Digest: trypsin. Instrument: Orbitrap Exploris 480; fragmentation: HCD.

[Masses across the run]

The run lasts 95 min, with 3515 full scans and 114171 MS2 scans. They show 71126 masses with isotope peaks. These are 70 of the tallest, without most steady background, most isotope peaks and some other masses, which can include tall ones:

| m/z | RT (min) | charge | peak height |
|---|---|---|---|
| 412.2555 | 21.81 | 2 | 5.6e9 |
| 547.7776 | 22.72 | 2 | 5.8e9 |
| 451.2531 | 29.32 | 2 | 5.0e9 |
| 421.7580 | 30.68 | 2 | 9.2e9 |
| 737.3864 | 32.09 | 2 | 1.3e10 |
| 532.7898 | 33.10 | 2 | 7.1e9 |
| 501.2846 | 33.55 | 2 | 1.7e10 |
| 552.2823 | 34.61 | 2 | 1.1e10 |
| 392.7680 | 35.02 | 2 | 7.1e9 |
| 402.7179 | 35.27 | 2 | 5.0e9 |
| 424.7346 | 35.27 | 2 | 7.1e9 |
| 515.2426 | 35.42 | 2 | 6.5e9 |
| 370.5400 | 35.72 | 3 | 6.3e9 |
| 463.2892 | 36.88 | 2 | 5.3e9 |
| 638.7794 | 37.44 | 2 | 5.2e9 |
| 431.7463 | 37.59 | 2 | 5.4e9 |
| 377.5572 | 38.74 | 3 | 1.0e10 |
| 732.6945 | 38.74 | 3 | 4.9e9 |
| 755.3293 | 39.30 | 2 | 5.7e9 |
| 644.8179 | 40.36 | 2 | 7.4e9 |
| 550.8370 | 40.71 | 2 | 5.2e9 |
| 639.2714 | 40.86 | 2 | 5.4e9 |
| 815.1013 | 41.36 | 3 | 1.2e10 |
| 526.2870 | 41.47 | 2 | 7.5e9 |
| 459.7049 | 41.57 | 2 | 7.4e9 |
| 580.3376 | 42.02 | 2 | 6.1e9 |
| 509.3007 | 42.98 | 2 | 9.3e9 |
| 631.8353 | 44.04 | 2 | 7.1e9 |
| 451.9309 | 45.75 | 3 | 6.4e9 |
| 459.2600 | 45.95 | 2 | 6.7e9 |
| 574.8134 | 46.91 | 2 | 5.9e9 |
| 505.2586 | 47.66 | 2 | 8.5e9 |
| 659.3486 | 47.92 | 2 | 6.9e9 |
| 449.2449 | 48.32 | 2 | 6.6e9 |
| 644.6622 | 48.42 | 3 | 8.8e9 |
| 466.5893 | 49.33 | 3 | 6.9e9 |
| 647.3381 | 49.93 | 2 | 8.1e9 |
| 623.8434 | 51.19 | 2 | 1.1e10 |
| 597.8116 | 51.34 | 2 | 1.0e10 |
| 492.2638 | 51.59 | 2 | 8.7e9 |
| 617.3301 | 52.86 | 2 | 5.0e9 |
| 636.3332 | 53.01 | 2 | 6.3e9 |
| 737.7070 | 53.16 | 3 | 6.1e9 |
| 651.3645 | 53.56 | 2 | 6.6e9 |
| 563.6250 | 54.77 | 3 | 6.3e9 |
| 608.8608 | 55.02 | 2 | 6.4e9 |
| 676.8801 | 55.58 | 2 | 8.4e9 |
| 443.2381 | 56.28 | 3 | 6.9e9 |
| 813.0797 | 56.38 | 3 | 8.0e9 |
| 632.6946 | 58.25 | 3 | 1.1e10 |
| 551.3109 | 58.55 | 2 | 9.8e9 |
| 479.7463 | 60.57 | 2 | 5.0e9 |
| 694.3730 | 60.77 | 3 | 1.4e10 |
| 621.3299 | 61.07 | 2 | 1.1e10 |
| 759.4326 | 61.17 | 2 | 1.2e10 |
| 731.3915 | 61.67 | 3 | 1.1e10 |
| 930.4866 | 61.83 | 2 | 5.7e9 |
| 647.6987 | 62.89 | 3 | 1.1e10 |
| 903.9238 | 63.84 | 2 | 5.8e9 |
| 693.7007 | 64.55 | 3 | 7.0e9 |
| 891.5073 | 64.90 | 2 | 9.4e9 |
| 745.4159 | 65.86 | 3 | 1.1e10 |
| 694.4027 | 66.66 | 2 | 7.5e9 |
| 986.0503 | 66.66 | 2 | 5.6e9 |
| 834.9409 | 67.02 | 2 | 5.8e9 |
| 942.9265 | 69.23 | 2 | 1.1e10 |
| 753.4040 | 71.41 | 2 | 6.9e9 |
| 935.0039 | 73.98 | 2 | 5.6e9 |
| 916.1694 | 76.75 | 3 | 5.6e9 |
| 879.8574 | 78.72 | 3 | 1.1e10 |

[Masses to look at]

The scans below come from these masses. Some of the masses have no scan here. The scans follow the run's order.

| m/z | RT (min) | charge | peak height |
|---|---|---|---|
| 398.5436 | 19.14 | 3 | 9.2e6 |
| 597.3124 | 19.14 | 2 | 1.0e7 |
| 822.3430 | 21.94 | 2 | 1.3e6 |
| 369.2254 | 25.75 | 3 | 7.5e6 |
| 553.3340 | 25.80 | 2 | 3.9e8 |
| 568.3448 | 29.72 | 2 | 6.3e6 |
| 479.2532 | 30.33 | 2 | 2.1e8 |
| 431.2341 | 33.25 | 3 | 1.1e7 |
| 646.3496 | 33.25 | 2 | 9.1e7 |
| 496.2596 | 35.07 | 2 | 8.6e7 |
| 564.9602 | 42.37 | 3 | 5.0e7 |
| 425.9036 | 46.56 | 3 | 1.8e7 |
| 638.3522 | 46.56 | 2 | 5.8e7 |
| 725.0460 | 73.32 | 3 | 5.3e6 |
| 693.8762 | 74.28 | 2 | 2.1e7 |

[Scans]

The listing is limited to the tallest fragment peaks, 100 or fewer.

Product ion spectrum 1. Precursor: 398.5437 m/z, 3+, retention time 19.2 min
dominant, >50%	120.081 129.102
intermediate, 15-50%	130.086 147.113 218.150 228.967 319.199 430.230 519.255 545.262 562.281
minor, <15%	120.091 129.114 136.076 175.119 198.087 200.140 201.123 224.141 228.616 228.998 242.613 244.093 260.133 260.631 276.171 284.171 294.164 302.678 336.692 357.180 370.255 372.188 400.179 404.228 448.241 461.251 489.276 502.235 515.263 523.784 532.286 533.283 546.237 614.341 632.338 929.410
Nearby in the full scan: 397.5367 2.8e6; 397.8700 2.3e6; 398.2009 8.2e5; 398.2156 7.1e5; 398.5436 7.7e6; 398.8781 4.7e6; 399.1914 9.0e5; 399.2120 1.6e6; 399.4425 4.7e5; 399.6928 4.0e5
Assignments: y1 147.113; y2 218.150; y3 319.199; y4 448.241; y5 562.281; y9²⁺ 523.784; b2 276.171; b3 404.228; b4 519.255; b4²⁺ 260.133; b5 632.338; y1-H2O 129.102; y1-NH3 130.086; y2-H2O 200.140; y2-NH3 201.123; y4-H2O 430.230; y5-NH3 545.262; b4-NH3 502.235; b9-H2O²⁺ 515.263; internal QD 244.093; internal QDL 357.180; internal KQD 372.188; immonium F 120.081
Best match: FKQDLNETAK, very strong, 99%

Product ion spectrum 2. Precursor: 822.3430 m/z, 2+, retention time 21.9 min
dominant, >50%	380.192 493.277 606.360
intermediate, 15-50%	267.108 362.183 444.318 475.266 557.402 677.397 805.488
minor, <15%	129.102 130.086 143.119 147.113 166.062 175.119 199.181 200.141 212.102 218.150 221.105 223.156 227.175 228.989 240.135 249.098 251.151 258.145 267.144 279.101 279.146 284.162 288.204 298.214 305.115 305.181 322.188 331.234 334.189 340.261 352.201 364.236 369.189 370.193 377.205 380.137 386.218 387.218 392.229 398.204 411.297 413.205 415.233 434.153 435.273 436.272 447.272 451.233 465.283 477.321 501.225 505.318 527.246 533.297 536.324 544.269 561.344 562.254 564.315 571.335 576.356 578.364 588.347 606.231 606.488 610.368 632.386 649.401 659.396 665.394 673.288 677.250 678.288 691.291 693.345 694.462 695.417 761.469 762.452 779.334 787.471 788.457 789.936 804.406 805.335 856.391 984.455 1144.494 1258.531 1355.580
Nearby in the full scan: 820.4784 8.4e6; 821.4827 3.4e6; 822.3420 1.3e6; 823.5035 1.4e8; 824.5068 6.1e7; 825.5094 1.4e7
Assignments: y1 147.113; y3 377.205; y5 533.297; y7 856.391; y8 984.455; y9 1144.494; y10 1258.531; y11 1355.580; y11²⁺ 678.288; y1-H2O 129.102; y1-NH3 130.086; y2-H2O 258.145
Best match: SSNPNC[Carbamidomethyl]QYC[Carbamidomethyl]GVTEK, strong, 85% or none of these, very weak, 15%

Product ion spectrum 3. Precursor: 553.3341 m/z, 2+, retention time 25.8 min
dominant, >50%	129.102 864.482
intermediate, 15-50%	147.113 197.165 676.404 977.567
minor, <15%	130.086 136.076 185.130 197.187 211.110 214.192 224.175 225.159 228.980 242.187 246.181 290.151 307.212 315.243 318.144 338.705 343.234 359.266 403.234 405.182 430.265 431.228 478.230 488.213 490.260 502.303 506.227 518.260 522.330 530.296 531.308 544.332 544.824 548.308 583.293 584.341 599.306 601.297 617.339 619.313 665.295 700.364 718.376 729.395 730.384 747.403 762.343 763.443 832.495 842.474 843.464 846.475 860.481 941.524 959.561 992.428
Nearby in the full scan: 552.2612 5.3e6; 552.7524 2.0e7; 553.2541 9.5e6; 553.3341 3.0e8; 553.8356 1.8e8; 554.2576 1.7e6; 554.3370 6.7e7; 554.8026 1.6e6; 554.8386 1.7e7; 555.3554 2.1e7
Assignments: y1 147.113; y2 246.181; y3 359.266; y4 522.330; y6 676.404; y6²⁺ 338.705; y7 763.443; y8 864.482; y9 977.567; b2 242.187; b3 343.234; b4 430.265; b6 584.341; b7 747.403; b8 860.481; b9 959.561; y1-H2O 129.102; y1-NH3 130.086; y8-H2O 846.475; b2-H2O 224.175; b2-NH3 225.159; b7-H2O 729.395; b7-NH3 730.384; b8-H2O 842.474; b8-NH3 843.464; a2 214.192; a3 315.243; a8 832.495; precursor-H2O²⁺ 544.332; precursor-NH3²⁺ 544.824; internal PGY 318.144; internal PGYI 431.228; internal PGYIV 530.296; immonium Y 136.076
Best match: KITSPGYIVK, very strong, 99%

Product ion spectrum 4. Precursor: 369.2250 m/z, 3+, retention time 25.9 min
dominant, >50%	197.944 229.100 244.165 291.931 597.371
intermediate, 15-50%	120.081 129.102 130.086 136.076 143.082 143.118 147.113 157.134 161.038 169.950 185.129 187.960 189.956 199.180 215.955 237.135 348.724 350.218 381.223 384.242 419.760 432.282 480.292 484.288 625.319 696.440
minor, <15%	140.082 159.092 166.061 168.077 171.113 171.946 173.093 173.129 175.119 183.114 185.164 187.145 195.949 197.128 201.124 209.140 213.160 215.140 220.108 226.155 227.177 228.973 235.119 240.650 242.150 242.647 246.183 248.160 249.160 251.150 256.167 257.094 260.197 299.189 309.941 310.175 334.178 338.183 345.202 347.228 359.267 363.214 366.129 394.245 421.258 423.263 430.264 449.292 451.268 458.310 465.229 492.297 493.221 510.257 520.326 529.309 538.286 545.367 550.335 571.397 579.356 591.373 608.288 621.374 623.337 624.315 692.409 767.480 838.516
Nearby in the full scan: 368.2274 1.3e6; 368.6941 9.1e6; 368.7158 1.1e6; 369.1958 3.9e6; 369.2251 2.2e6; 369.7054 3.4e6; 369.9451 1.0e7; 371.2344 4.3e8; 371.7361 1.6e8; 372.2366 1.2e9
Same neutral mass as scan 3, in a different charge state and at about the same time. Recurring here: that scan's b4, y1, y2 and y3.
Assignments: y1 147.113; y2 246.183; y3 359.267; y5 579.356; b4 430.264; b9²⁺ 480.292; y1-H2O 129.102; y1-NH3 130.086; immonium Y 136.076
Best match: KITSPGYIVK, strong, 90%

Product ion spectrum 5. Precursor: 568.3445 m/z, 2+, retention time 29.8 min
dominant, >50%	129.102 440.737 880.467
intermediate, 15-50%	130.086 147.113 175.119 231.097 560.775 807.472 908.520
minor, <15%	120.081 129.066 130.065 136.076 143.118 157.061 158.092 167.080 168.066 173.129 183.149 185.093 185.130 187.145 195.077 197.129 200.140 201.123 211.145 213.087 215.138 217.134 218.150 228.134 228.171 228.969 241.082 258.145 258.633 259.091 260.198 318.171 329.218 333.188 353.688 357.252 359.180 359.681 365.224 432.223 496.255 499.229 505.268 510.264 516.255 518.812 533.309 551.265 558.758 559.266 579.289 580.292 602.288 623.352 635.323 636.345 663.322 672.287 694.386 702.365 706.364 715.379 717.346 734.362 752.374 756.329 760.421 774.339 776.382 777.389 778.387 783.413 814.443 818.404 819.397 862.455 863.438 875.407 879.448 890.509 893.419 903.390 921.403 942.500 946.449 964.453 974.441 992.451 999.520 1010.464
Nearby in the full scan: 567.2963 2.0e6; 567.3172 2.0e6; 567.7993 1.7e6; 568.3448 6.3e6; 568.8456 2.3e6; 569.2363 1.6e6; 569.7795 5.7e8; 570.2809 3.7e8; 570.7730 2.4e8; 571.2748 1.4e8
Assignments: y1 175.119; y4 510.264; y5 623.352; y6 694.386; y7 807.472; y8 908.520; y9²⁺ 518.812; b2 228.171; b3 329.218; y1-NH3 158.092; y8-H2O 890.509; b2-NH3 211.145; immonium Y 136.076
Best match: VKTLALTAYR, very strong, 99%

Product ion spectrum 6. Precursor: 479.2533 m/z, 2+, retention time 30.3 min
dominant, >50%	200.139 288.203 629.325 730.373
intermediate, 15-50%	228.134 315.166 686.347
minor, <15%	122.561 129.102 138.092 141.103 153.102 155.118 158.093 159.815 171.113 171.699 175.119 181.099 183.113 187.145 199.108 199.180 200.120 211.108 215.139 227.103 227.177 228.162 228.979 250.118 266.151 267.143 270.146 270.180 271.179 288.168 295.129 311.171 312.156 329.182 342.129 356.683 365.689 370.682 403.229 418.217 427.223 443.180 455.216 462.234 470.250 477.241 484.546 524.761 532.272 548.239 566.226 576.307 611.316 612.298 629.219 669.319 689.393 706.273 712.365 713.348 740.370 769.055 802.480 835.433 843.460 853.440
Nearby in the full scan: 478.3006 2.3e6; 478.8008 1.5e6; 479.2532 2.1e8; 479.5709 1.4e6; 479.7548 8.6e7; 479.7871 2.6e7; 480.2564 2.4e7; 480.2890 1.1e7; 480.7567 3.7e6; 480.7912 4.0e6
Assignments: -
Best match: unidentified

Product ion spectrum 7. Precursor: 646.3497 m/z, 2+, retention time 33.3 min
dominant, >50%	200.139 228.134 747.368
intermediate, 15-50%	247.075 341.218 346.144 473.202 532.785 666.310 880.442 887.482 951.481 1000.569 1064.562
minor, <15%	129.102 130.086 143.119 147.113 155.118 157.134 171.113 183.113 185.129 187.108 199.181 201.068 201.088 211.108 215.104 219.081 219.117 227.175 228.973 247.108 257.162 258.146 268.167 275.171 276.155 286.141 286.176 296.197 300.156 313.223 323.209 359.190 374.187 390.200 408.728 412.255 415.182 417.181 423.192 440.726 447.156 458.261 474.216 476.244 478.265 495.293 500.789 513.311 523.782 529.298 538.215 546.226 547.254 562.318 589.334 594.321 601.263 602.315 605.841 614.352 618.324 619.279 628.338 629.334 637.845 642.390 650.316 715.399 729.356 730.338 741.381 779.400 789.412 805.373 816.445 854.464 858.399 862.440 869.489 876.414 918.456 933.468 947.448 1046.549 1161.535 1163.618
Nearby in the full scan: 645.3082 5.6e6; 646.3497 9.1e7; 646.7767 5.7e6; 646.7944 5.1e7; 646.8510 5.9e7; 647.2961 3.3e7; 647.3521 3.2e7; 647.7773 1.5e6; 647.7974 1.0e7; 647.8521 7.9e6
Assignments: y1 147.113; y2 276.155; y3 423.192; y4 538.215; y5 666.310; y6 779.400; y6²⁺ 390.200; y7 880.442; y7²⁺ 440.726; y8 951.481; y8²⁺ 476.244; y9 1064.562; y9²⁺ 532.785; y10²⁺ 589.334; b2 228.134; b3 341.218; b4 412.255; y1-H2O 129.102; y1-NH3 130.086; y2-H2O 258.146; y3-CH4SO 359.190; y4-CH4SO 474.216; y5-CH4SO 602.315; y6-CH4SO 715.399; y7-CH4SO 816.445; y7-H2O 862.440; y7-CH4SO²⁺ 408.728; y8-CH4SO 887.482; y8-H2O 933.468; y9-CH4SO 1000.569; y9-H2O 1046.549; y9-CH4SO²⁺ 500.789; y9-H2O²⁺ 523.782; b2-NH3 211.108; b3-H2O 323.209; b5-H2O 495.293; a2 200.139; a3 313.223; precursor-CH4SO²⁺ 614.352; precursor-NH3²⁺ 637.845; internal LA-CO 157.134; internal LA 185.129; internal LL-CO 199.181; internal LL 227.175; internal LAT-H2O 268.167; internal LAT 286.176; internal TIKD 458.261
Best match: NLLATIKDM[Oxidation]EK, very strong, 99%
Likely co-fragmented peptide: MDVAEPPYDQK (2+), giving b2 247.075; y2 275.171; b3 346.144; b4 417.181; b5 546.226; y5 650.316; y6 747.368; y7 876.414; y8 947.448; y10 1161.535

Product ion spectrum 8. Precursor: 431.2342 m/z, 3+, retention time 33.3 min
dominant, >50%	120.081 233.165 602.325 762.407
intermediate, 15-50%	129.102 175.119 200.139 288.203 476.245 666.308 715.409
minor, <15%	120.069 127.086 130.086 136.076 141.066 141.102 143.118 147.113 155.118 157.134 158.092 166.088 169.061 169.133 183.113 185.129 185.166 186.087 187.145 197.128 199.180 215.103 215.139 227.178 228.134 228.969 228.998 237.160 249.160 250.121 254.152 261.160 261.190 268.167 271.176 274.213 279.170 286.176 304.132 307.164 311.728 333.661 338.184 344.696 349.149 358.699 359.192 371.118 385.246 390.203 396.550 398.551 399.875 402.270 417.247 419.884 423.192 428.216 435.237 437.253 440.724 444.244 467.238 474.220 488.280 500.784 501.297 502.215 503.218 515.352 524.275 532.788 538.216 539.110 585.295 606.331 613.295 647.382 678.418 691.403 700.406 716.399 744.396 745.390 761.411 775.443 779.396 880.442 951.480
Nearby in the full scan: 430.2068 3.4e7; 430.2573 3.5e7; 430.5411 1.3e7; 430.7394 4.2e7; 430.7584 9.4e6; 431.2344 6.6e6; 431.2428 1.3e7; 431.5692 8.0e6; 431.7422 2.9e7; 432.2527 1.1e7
Same neutral mass as scan 7, in a different charge state and at about the same time. Shared peaks include scan 7's y5, y6, y6²⁺, y7, y7²⁺, y8, y8²⁺ and y9²⁺.
Assignments: y1 147.113; y3 423.192; y4 538.216; y5 666.308; y5²⁺ 333.661; y6 779.396; y6²⁺ 390.203; y7 880.442; y7²⁺ 440.724; y8 951.480; y8²⁺ 476.245; y9²⁺ 532.788; b2 228.134; y1-H2O 129.102; y1-NH3 130.086; y3-CH4SO 359.192; y4-CH4SO 474.220; y8-CH4SO²⁺ 444.244; y8-H2O²⁺ 467.238; y9-CH4SO²⁺ 500.784; y9-NH3²⁺ 524.275; a2 200.139
Best match: NLLATIKDM[Oxidation]EK, very strong, 99%

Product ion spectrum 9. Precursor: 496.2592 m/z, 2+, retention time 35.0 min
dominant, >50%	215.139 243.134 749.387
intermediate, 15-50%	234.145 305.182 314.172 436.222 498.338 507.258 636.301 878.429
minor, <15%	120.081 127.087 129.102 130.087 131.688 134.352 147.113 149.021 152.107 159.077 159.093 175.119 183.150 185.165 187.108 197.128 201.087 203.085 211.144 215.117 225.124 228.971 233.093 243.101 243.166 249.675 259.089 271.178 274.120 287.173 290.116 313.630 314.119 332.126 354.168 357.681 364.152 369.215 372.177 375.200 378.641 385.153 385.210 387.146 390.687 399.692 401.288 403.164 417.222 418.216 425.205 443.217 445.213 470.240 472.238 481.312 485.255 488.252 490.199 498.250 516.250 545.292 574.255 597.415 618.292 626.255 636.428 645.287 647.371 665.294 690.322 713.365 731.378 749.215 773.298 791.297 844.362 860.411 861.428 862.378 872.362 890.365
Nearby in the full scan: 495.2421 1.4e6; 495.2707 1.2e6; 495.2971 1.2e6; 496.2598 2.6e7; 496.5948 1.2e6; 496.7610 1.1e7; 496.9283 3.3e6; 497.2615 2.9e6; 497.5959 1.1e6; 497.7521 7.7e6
Assignments: y1 147.113; y2 234.145; y3 305.182; y4 436.222; y5 507.258; y6 636.301; y7 749.387; y7²⁺ 375.200; y8 878.429; b2 243.134; b4 485.255; y1-H2O 129.102; y1-NH3 130.087; y3-H2O 287.173; y4-H2O 418.216; y6-H2O 618.292; y7-H2O 731.378; y8-H2O 860.411; b2-H2O 225.124; a2 215.139; internal AS 159.077; internal EA 201.087; internal AM 203.085; internal AMA 274.120; internal MAS 290.116; internal EAM-H2O 314.119; internal IEA 314.172; internal EAM 332.126; internal EIE-H2O 354.168; internal EIE 372.177; internal EAMA 403.164; internal IEAM 445.213
Best match: LEIEAMASK, very strong, 99%

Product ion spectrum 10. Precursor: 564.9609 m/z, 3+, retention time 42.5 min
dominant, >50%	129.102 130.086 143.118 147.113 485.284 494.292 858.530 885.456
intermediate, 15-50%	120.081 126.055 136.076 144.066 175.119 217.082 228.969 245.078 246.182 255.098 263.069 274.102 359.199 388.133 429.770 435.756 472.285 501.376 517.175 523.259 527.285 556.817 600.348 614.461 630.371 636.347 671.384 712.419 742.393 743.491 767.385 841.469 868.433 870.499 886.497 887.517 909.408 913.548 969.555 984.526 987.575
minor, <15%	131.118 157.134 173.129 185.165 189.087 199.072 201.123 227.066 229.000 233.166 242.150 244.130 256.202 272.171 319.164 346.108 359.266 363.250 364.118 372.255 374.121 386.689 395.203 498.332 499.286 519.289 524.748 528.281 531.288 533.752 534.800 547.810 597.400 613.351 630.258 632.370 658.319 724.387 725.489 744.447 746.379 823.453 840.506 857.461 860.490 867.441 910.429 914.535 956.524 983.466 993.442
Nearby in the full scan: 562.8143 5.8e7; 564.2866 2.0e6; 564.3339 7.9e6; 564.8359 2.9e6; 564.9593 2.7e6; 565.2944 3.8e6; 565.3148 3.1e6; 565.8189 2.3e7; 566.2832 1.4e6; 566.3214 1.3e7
Assignments: -
Best match: unassigned

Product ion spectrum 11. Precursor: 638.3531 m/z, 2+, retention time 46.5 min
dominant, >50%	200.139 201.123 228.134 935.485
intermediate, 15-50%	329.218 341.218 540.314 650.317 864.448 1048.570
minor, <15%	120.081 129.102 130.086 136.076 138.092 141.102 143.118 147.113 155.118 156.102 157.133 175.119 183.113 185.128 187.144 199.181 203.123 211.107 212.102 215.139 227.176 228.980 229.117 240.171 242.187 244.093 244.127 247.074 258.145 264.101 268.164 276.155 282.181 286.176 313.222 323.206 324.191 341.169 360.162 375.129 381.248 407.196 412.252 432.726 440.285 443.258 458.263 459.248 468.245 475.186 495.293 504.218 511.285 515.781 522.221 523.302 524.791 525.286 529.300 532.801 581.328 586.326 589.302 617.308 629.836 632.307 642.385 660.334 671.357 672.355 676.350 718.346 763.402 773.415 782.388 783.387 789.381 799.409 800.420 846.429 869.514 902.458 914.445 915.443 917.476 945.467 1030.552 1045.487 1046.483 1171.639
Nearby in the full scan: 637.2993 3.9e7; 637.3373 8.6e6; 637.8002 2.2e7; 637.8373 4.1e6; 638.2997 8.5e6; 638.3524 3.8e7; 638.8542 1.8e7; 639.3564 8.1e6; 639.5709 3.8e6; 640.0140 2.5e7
Relative to scan 8, this peptide measures about 15.99 Da lighter. The peaks in common include that scan's b2 and y1. Shifted by that mass: scan 8's y3 to 407.196, y4 to 522.221, y5 to 650.317, y6 to 763.402, y7 to 864.448.
Assignments: y1 147.113; y2 276.155; y3 407.196; y4 522.221; y5 650.317; y6 763.402; y7 864.448; y7²⁺ 432.726; y8 935.485; y8²⁺ 468.245; y9 1048.570; y9²⁺ 524.791; y10²⁺ 581.328; b2 228.134; b3 341.218; b4 412.252; b8 869.514; y1-H2O 129.102; y1-NH3 130.086; y2-H2O 258.145; y5-H2O 632.307; y8-H2O 917.476; y9-H2O 1030.552; y9-H2O²⁺ 515.781; b2-NH3 211.107; b3-H2O 323.206; b3-NH3 324.191; b5-H2O 495.293; a2 200.139; a3 313.222; precursor-NH3²⁺ 629.836; internal LA-CO 157.133; internal LA 185.128; internal TI-CO 187.144; internal LL-CO 199.181; internal TI 215.139; internal LL 227.176; internal IK 242.187; internal KD 244.127; internal DM 247.074; internal LAT-H2O 268.164; internal LAT 286.176; internal TIKD 458.263
Best match: NLLATIKDMEK, very strong, 99%

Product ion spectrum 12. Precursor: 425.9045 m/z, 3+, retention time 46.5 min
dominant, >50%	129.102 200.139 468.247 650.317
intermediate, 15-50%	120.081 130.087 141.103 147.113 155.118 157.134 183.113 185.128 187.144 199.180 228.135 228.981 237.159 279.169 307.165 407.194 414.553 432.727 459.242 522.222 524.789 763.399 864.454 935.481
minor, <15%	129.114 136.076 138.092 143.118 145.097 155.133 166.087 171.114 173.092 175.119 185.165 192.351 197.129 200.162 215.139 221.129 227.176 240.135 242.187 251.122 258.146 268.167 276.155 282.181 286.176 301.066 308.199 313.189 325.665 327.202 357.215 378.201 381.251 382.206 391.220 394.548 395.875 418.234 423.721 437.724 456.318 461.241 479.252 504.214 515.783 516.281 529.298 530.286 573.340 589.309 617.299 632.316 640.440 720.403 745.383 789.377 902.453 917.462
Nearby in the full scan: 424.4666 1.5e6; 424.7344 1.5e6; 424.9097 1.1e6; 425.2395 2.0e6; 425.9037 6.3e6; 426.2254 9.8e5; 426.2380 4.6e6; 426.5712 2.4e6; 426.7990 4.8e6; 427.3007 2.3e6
The same neutral mass as scan 11, in a different charge state and at about the same time. The peaks in common include scan 11's y4, y5, y6, y7, y7²⁺, y8, y8²⁺ and y9²⁺.
Assignments: y1 147.113; y2 276.155; y3 407.194; y4 522.222; y5 650.317; y5²⁺ 325.665; y6 763.399; y6²⁺ 382.206; y7 864.454; y7²⁺ 432.727; y8 935.481; y8²⁺ 468.247; y9²⁺ 524.789; b2 228.135; y1-H2O 129.102; y1-NH3 130.087; y2-H2O 258.146; y4-H2O 504.214; y5-H2O 632.316; y6-H2O 745.383; y7-H2O²⁺ 423.721; y8-H2O 917.462; y8-H2O²⁺ 459.242; y9-H2O²⁺ 515.783; y9-NH3²⁺ 516.281; a2 200.139; internal AT-CO 145.097; internal LA-CO 157.134; internal AT 173.092; internal LA 185.128; internal TI-CO 187.144; internal TI-H2O 197.129; internal LL-CO 199.180; internal TI 215.139; internal LL 227.176; internal IK 242.187; internal LAT-H2O 268.167; internal LAT 286.176; internal IKD 357.215
Best match: NLLATIKDMEK, very strong, 99%

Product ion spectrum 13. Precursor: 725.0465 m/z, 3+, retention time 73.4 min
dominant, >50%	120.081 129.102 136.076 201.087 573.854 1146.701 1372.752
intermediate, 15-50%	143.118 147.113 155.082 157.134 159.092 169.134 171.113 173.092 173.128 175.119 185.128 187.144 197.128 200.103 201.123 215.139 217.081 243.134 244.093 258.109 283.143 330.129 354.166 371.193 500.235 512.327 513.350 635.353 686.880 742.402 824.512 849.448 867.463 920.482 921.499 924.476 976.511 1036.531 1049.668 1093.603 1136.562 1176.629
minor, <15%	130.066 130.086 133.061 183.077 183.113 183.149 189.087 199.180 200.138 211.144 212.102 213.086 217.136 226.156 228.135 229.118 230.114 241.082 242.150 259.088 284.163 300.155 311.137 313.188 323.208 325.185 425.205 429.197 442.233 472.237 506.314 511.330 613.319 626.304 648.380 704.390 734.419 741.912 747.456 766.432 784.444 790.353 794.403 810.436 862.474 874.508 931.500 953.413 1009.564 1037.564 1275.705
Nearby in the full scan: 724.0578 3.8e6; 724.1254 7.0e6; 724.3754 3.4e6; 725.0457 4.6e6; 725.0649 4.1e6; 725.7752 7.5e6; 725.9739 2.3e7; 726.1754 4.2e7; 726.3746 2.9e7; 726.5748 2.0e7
Assignments: y1 175.119; y4 506.314; y5 635.353; y6 734.419; y7 849.448; y8 920.482; y10 1136.562; b6 704.390; b7 867.463; b8 924.476; b9 1037.564; a9 1009.564; immonium F 120.081; immonium Y 136.076
Best match: RFLMVGYGLSEADVEAFIR, strong, 90%

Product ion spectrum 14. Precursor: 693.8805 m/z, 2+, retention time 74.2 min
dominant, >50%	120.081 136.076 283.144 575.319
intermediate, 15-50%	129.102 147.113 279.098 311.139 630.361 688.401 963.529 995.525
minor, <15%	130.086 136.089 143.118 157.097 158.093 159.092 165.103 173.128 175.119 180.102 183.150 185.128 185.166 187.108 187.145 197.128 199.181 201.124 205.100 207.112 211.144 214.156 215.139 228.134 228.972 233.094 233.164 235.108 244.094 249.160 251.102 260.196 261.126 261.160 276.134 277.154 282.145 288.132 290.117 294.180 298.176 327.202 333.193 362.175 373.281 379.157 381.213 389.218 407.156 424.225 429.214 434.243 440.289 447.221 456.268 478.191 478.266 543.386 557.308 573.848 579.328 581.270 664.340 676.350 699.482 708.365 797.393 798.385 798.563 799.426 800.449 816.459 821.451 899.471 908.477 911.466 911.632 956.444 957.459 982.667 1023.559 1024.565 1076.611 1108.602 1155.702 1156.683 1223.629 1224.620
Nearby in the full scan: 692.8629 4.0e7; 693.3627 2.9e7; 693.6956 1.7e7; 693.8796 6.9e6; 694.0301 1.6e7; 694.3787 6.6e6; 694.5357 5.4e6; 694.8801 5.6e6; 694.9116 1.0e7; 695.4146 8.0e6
Assignments: y1 147.113; y2 294.180; y3 381.213; y4 478.266; y5 575.319; y6 688.401; y7 816.459; y8 963.529; y9 1076.611; b2 311.139; b3 424.225; y1-H2O 129.102; y1-NH3 130.086; y2-NH3 277.154; y5-H2O 557.308; y7-NH3 799.426; b10-NH3 1223.629; a2 283.144; internal LP-CO 183.150; internal SF-CO 207.112; internal LP 211.144; internal LF-CO 233.164; internal SF 235.108; internal LF 261.160; internal FQ 276.134; internal PPS 282.145; internal LFQ 389.218; internal PPSF 429.214; immonium F 120.081; immonium Y 136.076
Best match: FYLFQLPPSFK, strong, 90%

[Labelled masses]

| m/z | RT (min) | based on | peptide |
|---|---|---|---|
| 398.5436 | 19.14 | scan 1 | FKQDLNETAK |
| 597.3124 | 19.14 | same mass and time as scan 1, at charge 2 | FKQDLNETAK |
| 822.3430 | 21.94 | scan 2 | SSNPNC[Carbamidomethyl]QYC[Carbamidomethyl]GVTEK |
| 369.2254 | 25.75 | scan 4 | KITSPGYIVK |
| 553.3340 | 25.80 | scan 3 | KITSPGYIVK |
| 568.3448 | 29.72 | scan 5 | VKTLALTAYR |
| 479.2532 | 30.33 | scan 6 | unassigned |
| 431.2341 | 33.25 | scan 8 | NLLATIKDM[Oxidation]EK |
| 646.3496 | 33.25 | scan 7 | NLLATIKDM[Oxidation]EK |
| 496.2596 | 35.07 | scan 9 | LEIEAMASK |
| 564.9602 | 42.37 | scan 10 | unassigned |
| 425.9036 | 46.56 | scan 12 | NLLATIKDMEK |
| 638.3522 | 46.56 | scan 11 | NLLATIKDMEK |
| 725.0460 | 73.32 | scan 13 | RFLMVGYGLSEADVEAFIR |
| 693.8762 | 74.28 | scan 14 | FYLFQLPPSFK |